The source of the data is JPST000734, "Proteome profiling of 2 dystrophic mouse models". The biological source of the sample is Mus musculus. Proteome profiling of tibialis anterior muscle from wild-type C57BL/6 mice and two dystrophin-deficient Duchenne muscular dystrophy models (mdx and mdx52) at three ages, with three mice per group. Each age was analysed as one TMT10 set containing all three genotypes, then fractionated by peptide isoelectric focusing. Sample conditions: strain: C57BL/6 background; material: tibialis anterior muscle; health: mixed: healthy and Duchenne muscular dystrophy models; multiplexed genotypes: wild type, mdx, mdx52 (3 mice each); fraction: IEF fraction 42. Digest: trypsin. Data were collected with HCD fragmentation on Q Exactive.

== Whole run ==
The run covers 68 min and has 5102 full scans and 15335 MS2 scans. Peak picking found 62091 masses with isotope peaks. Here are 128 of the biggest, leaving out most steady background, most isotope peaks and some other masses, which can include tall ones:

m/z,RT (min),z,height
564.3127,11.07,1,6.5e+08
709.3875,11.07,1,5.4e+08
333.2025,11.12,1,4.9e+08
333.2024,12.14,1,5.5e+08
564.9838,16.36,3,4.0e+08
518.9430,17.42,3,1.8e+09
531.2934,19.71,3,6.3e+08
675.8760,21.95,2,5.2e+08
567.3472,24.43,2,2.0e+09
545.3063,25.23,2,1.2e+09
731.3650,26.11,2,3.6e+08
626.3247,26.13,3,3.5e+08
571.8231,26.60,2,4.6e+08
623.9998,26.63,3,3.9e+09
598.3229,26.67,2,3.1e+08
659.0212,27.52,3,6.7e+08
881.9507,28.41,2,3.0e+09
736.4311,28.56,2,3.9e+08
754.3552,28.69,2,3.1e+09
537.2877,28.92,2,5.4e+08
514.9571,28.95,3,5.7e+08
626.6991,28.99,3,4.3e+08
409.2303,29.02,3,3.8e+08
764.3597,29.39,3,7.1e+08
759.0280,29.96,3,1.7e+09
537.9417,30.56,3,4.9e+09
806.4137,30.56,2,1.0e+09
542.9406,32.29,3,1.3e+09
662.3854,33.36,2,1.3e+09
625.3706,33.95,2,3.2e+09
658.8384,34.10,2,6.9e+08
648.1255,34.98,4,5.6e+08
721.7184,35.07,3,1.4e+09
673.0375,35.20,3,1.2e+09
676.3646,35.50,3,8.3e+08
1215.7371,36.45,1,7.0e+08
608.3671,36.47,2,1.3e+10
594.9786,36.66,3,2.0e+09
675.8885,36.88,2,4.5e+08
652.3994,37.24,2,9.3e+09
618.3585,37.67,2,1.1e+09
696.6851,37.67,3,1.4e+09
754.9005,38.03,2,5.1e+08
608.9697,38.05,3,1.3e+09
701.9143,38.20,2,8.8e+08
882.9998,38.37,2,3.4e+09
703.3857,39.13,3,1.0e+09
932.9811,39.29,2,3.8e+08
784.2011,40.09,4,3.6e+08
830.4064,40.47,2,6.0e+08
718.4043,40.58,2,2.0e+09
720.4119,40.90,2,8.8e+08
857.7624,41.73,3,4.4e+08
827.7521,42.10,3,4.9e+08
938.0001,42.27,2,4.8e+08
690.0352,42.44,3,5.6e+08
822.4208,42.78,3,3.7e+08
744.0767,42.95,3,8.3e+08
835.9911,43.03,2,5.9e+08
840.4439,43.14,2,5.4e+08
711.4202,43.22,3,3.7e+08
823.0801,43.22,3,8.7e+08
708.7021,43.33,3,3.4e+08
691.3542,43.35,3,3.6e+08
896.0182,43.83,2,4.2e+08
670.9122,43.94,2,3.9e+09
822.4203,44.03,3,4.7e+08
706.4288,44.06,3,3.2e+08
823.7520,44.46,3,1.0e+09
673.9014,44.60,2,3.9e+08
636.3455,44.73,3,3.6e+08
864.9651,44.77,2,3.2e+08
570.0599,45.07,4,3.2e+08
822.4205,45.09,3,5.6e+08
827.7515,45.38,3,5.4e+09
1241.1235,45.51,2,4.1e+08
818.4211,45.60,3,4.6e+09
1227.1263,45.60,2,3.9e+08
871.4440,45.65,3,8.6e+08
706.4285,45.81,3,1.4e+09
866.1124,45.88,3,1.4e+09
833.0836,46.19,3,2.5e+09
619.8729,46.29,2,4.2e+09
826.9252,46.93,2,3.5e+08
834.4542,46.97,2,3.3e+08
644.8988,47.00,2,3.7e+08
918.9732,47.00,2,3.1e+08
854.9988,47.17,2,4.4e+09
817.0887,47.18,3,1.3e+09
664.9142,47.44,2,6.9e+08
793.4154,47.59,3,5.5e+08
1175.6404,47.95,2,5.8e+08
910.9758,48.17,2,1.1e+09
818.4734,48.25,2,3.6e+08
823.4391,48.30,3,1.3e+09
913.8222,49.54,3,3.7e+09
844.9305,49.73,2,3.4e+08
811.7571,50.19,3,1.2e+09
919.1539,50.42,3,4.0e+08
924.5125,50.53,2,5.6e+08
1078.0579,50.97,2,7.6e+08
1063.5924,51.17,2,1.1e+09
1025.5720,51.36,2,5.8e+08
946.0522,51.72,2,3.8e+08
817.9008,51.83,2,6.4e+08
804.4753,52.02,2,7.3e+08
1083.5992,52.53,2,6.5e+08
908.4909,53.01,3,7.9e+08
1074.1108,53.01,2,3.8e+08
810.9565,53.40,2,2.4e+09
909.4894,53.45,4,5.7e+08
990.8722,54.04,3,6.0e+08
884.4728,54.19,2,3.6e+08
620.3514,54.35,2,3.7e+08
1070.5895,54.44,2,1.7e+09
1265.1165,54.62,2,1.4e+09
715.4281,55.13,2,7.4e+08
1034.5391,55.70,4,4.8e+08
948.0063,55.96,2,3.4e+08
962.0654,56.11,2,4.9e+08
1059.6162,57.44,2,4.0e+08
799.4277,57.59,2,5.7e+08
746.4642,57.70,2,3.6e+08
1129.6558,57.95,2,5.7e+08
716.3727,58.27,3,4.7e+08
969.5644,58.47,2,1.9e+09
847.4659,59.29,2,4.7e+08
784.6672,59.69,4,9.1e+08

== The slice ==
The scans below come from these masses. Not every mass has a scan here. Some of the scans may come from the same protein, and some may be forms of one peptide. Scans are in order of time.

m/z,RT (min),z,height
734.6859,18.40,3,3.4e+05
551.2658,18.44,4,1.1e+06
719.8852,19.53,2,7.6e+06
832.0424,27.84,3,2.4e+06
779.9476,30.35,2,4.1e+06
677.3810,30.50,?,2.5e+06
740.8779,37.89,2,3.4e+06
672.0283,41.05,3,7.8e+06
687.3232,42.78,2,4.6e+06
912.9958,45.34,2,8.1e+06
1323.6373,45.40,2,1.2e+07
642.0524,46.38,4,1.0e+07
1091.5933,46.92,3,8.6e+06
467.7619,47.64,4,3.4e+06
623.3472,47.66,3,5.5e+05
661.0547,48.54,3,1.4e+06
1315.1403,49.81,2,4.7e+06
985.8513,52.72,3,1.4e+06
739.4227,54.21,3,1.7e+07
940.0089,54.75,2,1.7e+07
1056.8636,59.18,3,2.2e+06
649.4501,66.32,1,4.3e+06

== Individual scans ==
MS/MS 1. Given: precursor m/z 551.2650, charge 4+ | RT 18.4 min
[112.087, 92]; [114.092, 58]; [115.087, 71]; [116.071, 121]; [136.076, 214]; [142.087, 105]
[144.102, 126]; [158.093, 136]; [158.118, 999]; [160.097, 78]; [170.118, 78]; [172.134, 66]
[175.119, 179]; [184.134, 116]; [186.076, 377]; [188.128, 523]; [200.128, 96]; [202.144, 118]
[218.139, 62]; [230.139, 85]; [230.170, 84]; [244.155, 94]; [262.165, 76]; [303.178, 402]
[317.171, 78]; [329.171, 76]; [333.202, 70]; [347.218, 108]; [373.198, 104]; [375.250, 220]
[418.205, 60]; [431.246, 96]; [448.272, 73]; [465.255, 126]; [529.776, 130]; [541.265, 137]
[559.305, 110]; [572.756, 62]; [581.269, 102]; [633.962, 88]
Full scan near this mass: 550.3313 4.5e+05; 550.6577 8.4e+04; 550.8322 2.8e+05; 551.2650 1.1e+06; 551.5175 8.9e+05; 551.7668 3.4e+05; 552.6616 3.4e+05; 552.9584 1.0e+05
Likeliest peptide: (tmt)-SGGQVRDEYREDYDAGR, confident, 99%
From: Nuclear cap-binding protein subunit 2 (Ncbp2, Q9CQ49)
Peak annotations:
imm(R-NH3): 112.087
imm(Y): 136.076
y1-NH3: 158.093
y1: 175.119
cleaved tag: 230.170
y3: 303.178
y4: 418.205
b3: 431.246
b7^2: 465.255
b8^2: 529.776
b12^3: 541.265
b4: 559.305
y9^2: 572.756
y5: 581.269
b14^3: 633.962

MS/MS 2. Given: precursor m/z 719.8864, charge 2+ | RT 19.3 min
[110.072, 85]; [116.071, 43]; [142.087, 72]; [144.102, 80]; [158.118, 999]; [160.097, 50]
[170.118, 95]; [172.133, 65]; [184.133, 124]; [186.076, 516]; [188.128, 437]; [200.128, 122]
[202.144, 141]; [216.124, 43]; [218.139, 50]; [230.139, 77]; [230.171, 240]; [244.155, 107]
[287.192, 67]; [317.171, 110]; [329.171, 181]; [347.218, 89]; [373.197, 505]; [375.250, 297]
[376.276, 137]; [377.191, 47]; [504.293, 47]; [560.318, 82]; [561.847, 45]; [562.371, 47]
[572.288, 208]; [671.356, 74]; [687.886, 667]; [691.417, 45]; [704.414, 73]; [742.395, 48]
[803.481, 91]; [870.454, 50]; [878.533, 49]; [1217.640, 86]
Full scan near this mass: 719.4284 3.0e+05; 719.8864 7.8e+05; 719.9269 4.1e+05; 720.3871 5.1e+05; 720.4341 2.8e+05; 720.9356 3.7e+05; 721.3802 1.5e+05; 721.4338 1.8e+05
Likeliest peptide: (tmt)-GM(ox)SDVAQEK(tmt), fairly confident, 90%
From: Protein flightless-1 homolog (Flii, Q9JJ28)
Peak annotations:
cleaved tag: 230.171
b1: 287.192
y1: 376.276
b4-CH4SO: 572.288
b5-CH4SO: 671.356
prec-CH4SO^2: 687.886
y4: 704.414
b6-CH4SO: 742.395
y5: 803.481
b7-CH4SO: 870.454

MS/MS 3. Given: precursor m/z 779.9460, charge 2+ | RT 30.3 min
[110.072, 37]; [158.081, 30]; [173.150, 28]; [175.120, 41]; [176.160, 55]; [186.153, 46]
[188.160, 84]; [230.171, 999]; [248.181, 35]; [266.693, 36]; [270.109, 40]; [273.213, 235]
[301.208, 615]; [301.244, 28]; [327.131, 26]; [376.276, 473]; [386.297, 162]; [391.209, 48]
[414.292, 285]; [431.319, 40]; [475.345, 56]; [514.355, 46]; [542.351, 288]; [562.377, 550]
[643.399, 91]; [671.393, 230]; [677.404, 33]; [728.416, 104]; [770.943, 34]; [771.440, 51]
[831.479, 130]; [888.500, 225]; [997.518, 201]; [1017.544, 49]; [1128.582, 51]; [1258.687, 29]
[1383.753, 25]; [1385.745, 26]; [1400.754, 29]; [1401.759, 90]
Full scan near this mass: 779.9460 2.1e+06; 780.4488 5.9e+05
Likeliest peptide: (tmt)-AIQEGPGDSVK(tmt), confident, 99%
From: Kinesin light chain 4 (Klc4, Q9DBS5)
Peak annotations:
cleaved tag: 230.171
internal PGD: 270.109
a1: 273.213
b1: 301.208
internal GPGD: 327.131
y1: 376.276
a2: 386.297
b2: 414.292
y2: 475.345
a3: 514.355
b3: 542.351
y3: 562.377
a4: 643.399
b4: 671.393
y4: 677.404
b5: 728.416
prec-H2O^2: 770.943
prec-NH3^2: 771.440
y6: 831.479
y7: 888.500
b8: 997.518
y8: 1017.544
y9-NH3: 1128.582
y10: 1258.687

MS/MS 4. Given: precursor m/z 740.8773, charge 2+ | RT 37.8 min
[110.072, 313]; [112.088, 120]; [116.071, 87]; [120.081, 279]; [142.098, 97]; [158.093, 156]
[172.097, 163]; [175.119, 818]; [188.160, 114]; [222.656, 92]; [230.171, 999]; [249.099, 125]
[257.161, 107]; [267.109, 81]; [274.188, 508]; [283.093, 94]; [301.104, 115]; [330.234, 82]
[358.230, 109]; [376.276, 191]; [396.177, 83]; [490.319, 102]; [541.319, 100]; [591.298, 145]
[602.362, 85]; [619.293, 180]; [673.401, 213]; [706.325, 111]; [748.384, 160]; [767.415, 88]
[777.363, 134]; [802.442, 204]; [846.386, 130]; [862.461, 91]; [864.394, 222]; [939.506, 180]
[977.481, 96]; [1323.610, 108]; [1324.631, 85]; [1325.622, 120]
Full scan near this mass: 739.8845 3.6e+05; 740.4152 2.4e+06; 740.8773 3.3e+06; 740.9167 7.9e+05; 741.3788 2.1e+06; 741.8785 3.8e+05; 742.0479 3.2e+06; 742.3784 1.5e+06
Likeliest peptide: (tmt)-D(-h2o)YESASLTEVR, leaning, 80%; else (tmt)-DYE(-h2o)SASLTEVR, doubtful, 10%
The fragments leave the site open.
From: Alpha-actinin-2 (Actn2, Q9JI91)
Peak annotations (best match):
imm(R-NH3): 112.088
y1-NH3: 158.093
y1: 175.119
cleaved tag: 230.171
y2-NH3: 257.161
y2: 274.188
a3: 591.298
b3: 619.293
b4: 706.325
b5: 777.363
b6-H2O: 846.386
y8: 862.461
b6: 864.394
b7: 977.481

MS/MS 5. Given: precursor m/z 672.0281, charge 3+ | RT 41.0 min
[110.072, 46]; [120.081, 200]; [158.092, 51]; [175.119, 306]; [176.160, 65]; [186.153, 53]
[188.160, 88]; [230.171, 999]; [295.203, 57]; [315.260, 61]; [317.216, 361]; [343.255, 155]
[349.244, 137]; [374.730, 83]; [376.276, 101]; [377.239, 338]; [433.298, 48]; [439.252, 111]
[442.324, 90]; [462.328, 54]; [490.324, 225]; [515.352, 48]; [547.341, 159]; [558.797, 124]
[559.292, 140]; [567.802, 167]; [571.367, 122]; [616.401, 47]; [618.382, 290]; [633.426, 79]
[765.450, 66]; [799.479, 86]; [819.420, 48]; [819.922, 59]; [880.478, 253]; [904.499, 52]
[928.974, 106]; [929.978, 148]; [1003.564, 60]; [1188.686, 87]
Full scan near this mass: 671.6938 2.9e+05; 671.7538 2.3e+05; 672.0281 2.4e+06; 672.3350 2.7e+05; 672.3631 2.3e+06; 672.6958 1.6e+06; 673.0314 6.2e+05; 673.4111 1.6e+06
Likeliest peptide: (tmt)-FIQFDQEEDTK(tmt)R, confident, 99%
From: Ufm1-specific protease 2 (Ufsp2, Q99K23)
Peak annotations:
imm(F): 120.081
y1-NH3: 158.092
y1: 175.119
cleaved tag: 230.171
y3^2: 317.216
a1: 349.244
y4^2: 374.730
b1: 377.239
y5^2: 439.252
a2: 462.328
b2: 490.324
y2-NH3: 515.352
y7-H2O^2: 558.797
y7-NH3^2: 559.292
y7^2: 567.802
y3-NH3: 616.401
b3: 618.382
y3: 633.426
b4: 765.450
y11^2: 819.420
y11^2 13C: 819.922
b5: 880.478

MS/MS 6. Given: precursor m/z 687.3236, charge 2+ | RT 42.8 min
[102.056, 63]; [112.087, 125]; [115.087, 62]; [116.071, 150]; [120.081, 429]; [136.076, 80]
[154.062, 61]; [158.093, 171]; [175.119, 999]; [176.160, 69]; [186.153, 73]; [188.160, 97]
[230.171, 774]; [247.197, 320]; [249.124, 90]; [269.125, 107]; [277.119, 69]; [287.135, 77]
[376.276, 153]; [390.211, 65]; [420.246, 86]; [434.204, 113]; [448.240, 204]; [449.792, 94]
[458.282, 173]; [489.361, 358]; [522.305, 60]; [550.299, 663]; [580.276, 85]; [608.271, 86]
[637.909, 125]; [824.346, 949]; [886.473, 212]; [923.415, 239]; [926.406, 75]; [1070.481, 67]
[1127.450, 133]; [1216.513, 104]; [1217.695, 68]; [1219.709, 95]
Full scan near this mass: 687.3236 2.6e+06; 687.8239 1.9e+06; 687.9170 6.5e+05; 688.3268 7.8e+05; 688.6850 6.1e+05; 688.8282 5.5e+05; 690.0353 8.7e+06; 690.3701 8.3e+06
Likeliest peptide: (tmt)-W(diox)C(cam)TDVFER, fairly confident, 90%
From: Heat shock 70 kDa protein 12B (Hspa12b, Q9CZJ2)
Peak annotations:
imm(E): 102.056
imm(R-NH3): 112.087
imm(F): 120.081
y1-NH3: 158.093
y1: 175.119
cleaved tag: 230.171
internal FE-CO: 249.124
internal FE: 277.119
y2-NH3: 287.135
a1: 420.246
y3-NH3: 434.204
b1: 448.240
y4: 550.299
a2: 580.276
b2: 608.271
b4: 824.346
b5: 923.415
y7: 926.406
b6: 1070.481

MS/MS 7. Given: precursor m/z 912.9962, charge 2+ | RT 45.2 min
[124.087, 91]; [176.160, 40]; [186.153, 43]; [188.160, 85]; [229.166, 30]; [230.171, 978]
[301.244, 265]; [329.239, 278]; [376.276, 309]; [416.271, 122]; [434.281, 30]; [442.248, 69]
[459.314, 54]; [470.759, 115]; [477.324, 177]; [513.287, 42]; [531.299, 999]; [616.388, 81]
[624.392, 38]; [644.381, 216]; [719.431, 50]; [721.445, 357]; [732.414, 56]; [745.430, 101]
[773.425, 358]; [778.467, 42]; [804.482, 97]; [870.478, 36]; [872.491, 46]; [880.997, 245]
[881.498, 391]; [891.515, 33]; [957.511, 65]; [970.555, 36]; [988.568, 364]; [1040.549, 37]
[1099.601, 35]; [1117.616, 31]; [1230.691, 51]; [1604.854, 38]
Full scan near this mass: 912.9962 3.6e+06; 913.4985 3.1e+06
Likeliest peptide: (tmt)-VSDIEPSM(ox)PFTK(tmt), confident, 99%
From: Presequence protease, mitochondrial (Pitrm1, Q8K411)
Peak annotations:
cleaved tag: 230.171
a1: 301.244
b1: 329.239
y1: 376.276
b2: 416.271
y2-H2O: 459.314
y2: 477.324
b3-H2O: 513.287
b3: 531.299
a4: 616.388
y3: 624.392
b4: 644.381
y4: 721.445
a5: 745.430
b5: 773.425
y5-CH4SO: 804.482
b6: 870.478
prec-CH4SO^2: 880.997
prec-CH4SO^2 13C: 881.498
y6-CH4SO: 891.515
b7: 957.511
y7-CH4SO: 988.568
b8-CH4SO: 1040.549
y8-CH4SO: 1117.616
y9-CH4SO: 1230.691

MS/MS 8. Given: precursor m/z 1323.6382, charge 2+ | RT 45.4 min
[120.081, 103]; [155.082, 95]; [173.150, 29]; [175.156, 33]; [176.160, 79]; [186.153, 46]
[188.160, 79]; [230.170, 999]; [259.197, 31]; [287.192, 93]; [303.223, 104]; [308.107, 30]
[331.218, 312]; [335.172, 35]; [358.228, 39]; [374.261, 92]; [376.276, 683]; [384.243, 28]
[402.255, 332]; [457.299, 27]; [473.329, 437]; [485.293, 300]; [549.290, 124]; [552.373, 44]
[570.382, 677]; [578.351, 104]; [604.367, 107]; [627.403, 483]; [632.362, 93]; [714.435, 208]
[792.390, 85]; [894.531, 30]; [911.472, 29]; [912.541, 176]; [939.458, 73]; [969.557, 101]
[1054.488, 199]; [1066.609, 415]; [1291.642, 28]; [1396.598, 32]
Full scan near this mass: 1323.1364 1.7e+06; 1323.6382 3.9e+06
Likeliest peptide: (tmt)-TAM(ox)FC(cam)FDEGSSTPGPTSGPPK(tmt) selected as M+1, confident, 99%
From: Synaptopodin 2-like protein (Synpo2l, Q8BWB1)
Peak annotations:
imm(F): 120.081
internal PG: 155.082
cleaved tag: 230.170
a1: 303.223
internal FC(cam): 308.107
b1: 331.218
a2: 374.261
y1: 376.276
b2-H2O: 384.243
b2: 402.255
y2: 473.329
b3-CH4SO: 485.293
b3: 549.290
y3-H2O: 552.373
y3: 570.382
y4: 627.403
b4-CH4SO: 632.362
y5: 714.435
b5-CH4SO: 792.390
y7-H2O: 894.531
y7: 912.541
b6-CH4SO: 939.458
y8: 969.557
b7-CH4SO: 1054.488
y9: 1066.609

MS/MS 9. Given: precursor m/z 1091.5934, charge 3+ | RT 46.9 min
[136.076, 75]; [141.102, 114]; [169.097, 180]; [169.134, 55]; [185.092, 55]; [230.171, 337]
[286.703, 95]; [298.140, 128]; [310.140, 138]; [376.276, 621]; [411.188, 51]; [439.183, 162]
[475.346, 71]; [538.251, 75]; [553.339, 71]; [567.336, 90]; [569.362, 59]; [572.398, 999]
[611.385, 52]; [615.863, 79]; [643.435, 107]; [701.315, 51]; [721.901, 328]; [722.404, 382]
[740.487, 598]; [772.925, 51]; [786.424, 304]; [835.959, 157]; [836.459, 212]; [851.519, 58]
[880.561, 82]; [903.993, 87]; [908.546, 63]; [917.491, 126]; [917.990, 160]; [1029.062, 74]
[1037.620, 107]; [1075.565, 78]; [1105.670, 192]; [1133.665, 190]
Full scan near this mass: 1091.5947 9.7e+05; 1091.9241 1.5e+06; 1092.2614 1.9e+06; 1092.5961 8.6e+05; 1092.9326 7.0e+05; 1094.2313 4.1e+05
Likeliest peptide: (tmt)-GPARPSLPGAPPDEVYLSDSPAEPAPVK(tmt), confident, 99%
From: Synaptopodin 2-like protein (Synpo2l, Q8BWB1)
Peak annotations:
imm(Y): 136.076
internal PA-CO: 141.102
internal PA: 169.097
internal PS: 185.092
cleaved tag: 230.171
y3^2: 286.703
internal PAE: 298.140
internal PPD: 310.140
y1: 376.276
internal PPDE: 439.183
y2: 475.346
internal PPDEV: 538.251
b10^2: 567.336
y3: 572.398
b4: 611.385
b11^2: 615.863
y4: 643.435
internal PPDEVY: 701.315
b13^2: 721.901
b13^2 13C: 722.404
y5: 740.487
b14^2: 786.424
b15^2: 835.959
b15^2 13C: 836.459
y6-H2O: 851.519
a7: 880.561
b7: 908.546
b16^2: 917.491
b16^2 13C: 917.990
y8: 1037.620
a10: 1105.670
b10: 1133.665

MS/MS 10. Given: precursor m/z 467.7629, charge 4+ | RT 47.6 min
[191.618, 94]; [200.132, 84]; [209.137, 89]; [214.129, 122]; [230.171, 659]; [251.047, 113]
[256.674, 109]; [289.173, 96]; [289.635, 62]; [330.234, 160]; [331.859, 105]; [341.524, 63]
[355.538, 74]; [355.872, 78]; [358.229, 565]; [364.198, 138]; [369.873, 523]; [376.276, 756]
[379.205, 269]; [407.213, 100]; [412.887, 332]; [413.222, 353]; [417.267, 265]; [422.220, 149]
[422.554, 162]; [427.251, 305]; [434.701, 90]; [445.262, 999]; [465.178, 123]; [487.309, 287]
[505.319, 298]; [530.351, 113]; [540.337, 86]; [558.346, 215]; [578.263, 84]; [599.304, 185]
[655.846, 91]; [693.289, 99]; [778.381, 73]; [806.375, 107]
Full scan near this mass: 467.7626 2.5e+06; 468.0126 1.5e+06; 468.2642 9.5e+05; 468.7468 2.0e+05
Likeliest peptide: (tmt)-QSILAIQNEVEK(tmt), carrying a potassium ion in place of a proton (+37.956 Da) at an undetermined site, fairly confident, 90%
From: Alpha-actinin-2 (Actn2, Q9JI91)
Peak annotations:
cleaved tag: 230.171
a1: 330.234
b1: 358.229
y1: 376.276
a2: 417.267
b2-H2O: 427.251
y5-NH3^2: 434.701
b2: 445.262
y2-H2O: 487.309
y2: 505.319
a3: 530.351
b3-H2O: 540.337
b3: 558.346
y8^2: 599.304
y9^2: 655.846

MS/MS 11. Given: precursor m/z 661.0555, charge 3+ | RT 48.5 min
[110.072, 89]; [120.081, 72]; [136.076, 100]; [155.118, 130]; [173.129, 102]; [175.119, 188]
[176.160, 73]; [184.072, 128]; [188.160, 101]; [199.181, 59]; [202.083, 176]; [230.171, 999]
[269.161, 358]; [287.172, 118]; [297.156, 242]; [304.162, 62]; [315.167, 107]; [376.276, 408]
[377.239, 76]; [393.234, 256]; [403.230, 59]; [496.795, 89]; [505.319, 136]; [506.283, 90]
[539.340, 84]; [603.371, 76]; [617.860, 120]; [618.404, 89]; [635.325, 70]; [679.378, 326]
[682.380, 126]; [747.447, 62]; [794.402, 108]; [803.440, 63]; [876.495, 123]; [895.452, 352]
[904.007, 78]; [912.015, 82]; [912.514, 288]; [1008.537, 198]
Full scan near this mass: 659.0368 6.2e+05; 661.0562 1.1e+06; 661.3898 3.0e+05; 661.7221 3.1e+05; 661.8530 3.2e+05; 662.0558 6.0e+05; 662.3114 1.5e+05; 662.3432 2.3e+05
Likeliest peptide: (tmt)-FEEK(tmt)LEELEK(tmt), confident, 99%
From: Antiviral innate immune response receptor RIG-I (Rigi, Q6Q899)
Peak annotations:
imm(F): 120.081
cleaved tag: 230.171
y1: 376.276
b1: 377.239
b4^2: 496.795
y2: 505.319
b2: 506.283
b6^2: 617.860
y3: 618.404
b3: 635.325
b7^2: 682.380
y4: 747.447
b9^2: 803.440
y5: 876.495

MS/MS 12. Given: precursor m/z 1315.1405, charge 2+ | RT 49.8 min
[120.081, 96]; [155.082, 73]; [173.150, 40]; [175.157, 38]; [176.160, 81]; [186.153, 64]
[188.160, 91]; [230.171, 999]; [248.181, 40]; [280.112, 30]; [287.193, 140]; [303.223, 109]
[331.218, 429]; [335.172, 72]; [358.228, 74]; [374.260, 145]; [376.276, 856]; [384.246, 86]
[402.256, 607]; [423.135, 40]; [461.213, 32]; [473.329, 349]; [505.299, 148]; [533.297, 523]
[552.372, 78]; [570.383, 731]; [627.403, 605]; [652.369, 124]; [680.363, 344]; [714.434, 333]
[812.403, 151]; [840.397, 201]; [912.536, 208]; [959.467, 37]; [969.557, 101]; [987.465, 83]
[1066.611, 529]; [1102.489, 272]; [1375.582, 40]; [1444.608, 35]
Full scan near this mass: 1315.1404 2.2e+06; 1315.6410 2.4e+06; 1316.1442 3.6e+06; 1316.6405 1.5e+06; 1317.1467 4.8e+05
Likeliest peptide: (tmt)-TAMFC(cam)FDEGSSTPGPTSGPPK(tmt), confident, 99%
From: Synaptopodin 2-like protein (Synpo2l, Q8BWB1)
Peak annotations:
imm(F): 120.081
internal PG: 155.082
cleaved tag: 230.171
a1: 303.223
b1: 331.218
a2: 374.260
y1: 376.276
b2-H2O: 384.246
b2: 402.256
internal C(cam)FD: 423.135
y2: 473.329
a3: 505.299
b3: 533.297
y3-H2O: 552.372
y3: 570.383
y4: 627.403
a4: 652.369
b4: 680.363
y5: 714.434
a5: 812.403
b5: 840.397
y7: 912.536
a6: 959.467
y8: 969.557
b6: 987.465
y9: 1066.611
b7: 1102.489
b10: 1375.582
b11-H2O: 1444.608

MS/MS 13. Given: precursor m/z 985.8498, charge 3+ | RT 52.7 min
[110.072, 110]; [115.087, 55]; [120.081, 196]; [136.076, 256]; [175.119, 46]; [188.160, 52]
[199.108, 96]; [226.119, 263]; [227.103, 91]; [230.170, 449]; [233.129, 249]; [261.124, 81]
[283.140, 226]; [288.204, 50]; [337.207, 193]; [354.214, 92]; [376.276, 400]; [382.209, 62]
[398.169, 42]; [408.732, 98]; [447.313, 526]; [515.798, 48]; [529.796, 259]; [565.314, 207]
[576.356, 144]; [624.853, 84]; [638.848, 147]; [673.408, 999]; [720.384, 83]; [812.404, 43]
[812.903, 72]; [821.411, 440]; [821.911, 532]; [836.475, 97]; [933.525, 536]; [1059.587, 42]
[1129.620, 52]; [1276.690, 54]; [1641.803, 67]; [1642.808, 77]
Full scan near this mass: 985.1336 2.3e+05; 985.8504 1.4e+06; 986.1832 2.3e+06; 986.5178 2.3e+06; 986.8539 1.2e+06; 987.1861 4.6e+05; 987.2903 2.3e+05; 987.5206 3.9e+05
Likeliest peptide: (tmt)-RGPFELEAFYSDPQGVPYPEAK(tmt), confident, 99%
From: Heat shock protein 105 kDa (Hsph1, Q61699)
Peak annotations:
imm(F): 120.081
imm(Y): 136.076
internal PE-CO: 199.108
internal PQ: 226.119
internal PE: 227.103
cleaved tag: 230.170
internal PY-CO: 233.129
internal PY: 261.124
internal PQG: 283.140
y4^2: 337.207
y1: 376.276
internal PQGV: 382.209
internal FYS: 398.169
b5^2: 408.732
y2: 447.313
b7^2: 529.796
b8^2: 565.314
y3: 576.356
b9^2: 638.848
y4: 673.408
b10^2: 720.384
b12-H2O^2: 812.404
b12-NH3^2: 812.903
b12^2: 821.411
b12^2 13C: 821.911
y5: 836.475
y6: 933.525
b8: 1129.620
b9: 1276.690
b12: 1641.803
b12 13C: 1642.808

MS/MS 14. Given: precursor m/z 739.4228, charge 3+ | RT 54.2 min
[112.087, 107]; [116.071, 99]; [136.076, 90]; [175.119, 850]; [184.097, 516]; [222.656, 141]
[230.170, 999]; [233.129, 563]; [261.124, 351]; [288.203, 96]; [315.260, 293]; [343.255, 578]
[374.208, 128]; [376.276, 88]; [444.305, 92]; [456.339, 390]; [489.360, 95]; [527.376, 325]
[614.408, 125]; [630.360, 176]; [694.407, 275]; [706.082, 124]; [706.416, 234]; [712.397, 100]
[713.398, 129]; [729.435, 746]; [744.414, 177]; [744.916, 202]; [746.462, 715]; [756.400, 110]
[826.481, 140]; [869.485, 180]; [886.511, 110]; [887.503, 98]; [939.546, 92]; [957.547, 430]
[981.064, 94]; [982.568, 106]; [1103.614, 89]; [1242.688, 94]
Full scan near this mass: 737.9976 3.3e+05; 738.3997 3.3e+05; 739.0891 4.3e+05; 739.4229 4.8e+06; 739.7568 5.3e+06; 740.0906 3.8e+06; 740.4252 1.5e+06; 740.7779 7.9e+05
Likeliest peptide: (tmt)-ILASDK(succ)PYILAEELRR, fairly confident, 90%
From: Alpha-actinin-2 (Actn2, Q9JI91)
Peak annotations:
imm(R-NH3): 112.087
imm(Y): 136.076
y1: 175.119
y3^2: 222.656
cleaved tag: 230.170
internal PY-CO: 233.129
internal PY: 261.124
a1: 315.260
b1: 343.255
internal PYI: 374.208
y3: 444.305
b2: 456.339
b3: 527.376
b4: 614.408
y10^2: 630.360
b5: 729.435
y11^2: 744.414
y11^2 13C: 744.916
y6-NH3: 756.400
y7-NH3: 869.485
y7: 886.511
b6: 957.547
y8-NH3: 982.568
y10-NH3: 1242.688

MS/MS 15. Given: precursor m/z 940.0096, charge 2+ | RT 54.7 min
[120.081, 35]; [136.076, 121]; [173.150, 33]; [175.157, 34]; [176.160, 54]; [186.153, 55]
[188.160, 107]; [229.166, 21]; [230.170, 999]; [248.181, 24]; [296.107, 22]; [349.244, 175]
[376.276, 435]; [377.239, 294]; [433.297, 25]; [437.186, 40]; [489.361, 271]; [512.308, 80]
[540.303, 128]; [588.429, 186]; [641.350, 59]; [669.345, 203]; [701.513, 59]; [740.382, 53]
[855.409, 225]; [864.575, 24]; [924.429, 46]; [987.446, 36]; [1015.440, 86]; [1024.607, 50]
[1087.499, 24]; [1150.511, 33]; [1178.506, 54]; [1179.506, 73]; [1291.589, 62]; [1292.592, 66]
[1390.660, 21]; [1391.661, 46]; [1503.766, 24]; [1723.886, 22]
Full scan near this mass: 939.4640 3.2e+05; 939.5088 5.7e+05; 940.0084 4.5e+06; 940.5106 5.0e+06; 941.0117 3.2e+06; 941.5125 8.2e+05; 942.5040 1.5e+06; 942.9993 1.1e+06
Likeliest peptide: (tmt)-FYEADC(cam)YIVLK(tmt), confident, 99%
From: Protein flightless-1 homolog (Flii, Q9JJ28)
Peak annotations:
imm(F): 120.081
imm(Y): 136.076
cleaved tag: 230.170
a1: 349.244
y1: 376.276
b1: 377.239
internal C(cam)YI: 437.186
y2: 489.361
a2: 512.308
b2: 540.303
y3: 588.429
a3: 641.350
b3: 669.345
y4: 701.513
b4: 740.382
b5: 855.409
y5: 864.575
a6: 987.446
b6: 1015.440
y6: 1024.607
a7: 1150.511
b7: 1178.506
b7 13C: 1179.506
b8: 1291.589
b8 13C: 1292.592
b9: 1390.660

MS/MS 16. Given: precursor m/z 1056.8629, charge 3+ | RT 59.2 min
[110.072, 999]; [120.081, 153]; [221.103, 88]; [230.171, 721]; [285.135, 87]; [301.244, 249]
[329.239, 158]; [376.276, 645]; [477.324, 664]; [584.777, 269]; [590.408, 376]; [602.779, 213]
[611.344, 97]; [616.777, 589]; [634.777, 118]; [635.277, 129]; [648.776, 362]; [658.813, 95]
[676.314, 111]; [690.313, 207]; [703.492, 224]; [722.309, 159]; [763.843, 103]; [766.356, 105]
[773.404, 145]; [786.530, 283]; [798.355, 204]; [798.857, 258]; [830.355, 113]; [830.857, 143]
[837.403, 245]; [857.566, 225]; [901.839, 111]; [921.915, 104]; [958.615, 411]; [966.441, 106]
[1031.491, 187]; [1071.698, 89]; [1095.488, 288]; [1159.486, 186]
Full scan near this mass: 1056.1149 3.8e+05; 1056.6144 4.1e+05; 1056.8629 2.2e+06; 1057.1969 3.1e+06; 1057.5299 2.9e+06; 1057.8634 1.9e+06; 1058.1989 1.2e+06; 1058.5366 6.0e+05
Likeliest peptide: (tmt)-VMYM(diox)DEEHFFSVEQITAM(ox)LLTK(tmt), doubtful, 25%; else (tmt)-VM(diox)YMDEEHFFSVEQITAM(ox)LLTK(tmt), doubtful, 15%
The fragments leave the site open.
From: Heat shock protein 105 kDa (Hsph1, Q61699), if the peptide is right
Peak annotations (best match):
imm(H): 110.072
imm(F): 120.081
cleaved tag: 230.171
internal HF: 285.135
a1: 301.244
b1: 329.239
y1: 376.276
y2: 477.324
y3: 590.408
b8^2: 648.776
y4: 703.492
b9^2: 722.309
y5-CH4SO: 786.530
b11-H2O^2: 830.355
b11-H2O^2 13C: 830.857
y6-CH4SO: 857.566
y7-CH4SO: 958.615
y8-CH4SO: 1071.698
b7: 1159.486

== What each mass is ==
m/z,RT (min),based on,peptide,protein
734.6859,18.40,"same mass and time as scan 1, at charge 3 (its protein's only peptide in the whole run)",(tmt)-SGGQVRDEYREDYDAGR,Ncbp2 (rests on one peptide)
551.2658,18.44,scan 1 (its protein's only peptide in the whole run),(tmt)-SGGQVRDEYREDYDAGR,Ncbp2 (rests on one peptide)
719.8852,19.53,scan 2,(tmt)-GM(ox)SDVAQEK(tmt),Flii
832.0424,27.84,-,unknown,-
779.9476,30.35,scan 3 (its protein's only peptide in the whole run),(tmt)-AIQEGPGDSVK(tmt),Klc4 (rests on one peptide)
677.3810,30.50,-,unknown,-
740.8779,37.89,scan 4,(tmt)-D(-h2o)YESASLTEVR (site uncertain),Actn2
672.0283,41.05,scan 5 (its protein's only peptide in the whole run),(tmt)-FIQFDQEEDTK(tmt)R,Ufsp2 (rests on one peptide)
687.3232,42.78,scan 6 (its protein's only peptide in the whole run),(tmt)-W(diox)C(cam)TDVFER,Hspa12b (rests on one peptide)
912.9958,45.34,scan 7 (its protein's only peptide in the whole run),(tmt)-VSDIEPSM(ox)PFTK(tmt),Pitrm1 (rests on one peptide)
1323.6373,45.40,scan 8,(tmt)-TAM(ox)FC(cam)FDEGSSTPGPTSGPPK(tmt) selected as M+1,Synpo2l
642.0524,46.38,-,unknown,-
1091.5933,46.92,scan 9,(tmt)-GPARPSLPGAPPDEVYLSDSPAEPAPVK(tmt),Synpo2l
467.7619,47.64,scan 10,(tmt)-QSILAIQNEVEK(tmt) + a potassium ion in place of a proton (+37.956 Da) (site open),Actn2
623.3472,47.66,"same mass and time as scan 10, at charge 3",(tmt)-QSILAIQNEVEK(tmt) + a potassium ion in place of a proton (+37.956 Da) (site open),Actn2
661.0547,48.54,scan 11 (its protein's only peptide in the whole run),(tmt)-FEEK(tmt)LEELEK(tmt),Rigi (rests on one peptide)
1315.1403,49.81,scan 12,(tmt)-TAMFC(cam)FDEGSSTPGPTSGPPK(tmt),Synpo2l
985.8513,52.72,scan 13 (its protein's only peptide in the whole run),(tmt)-RGPFELEAFYSDPQGVPYPEAK(tmt),Hsph1 (rests on one peptide)
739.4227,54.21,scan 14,(tmt)-ILASDK(succ)PYILAEELRR,Actn2
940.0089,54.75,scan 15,(tmt)-FYEADC(cam)YIVLK(tmt),Flii
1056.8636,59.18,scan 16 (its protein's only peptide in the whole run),(tmt)-VMYM(diox)DEEHFFSVEQITAM(ox)LLTK(tmt) (only a guess),"Hsph1, if the peptide is right (rests on one peptide)"
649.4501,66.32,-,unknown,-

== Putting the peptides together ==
- Scans 2 and 15: 2 peptides of Protein flightless-1 homolog (Flii, Q9JJ28). These scans cover residues 448-456 and 522-532 of its 1271 residues.
- Scans 4, 10 and 14: 3 peptides of Alpha-actinin-2 (Actn2, Q9JI91). These scans cover residues 428-438, 573-584 and 837-852 of its 894 residues.
- Scans 8, 9 and 12: 2 peptides of Synaptopodin 2-like protein (Synpo2l, Q8BWB1). These scans cover residues 158-185 and 859-879 of its 975 residues.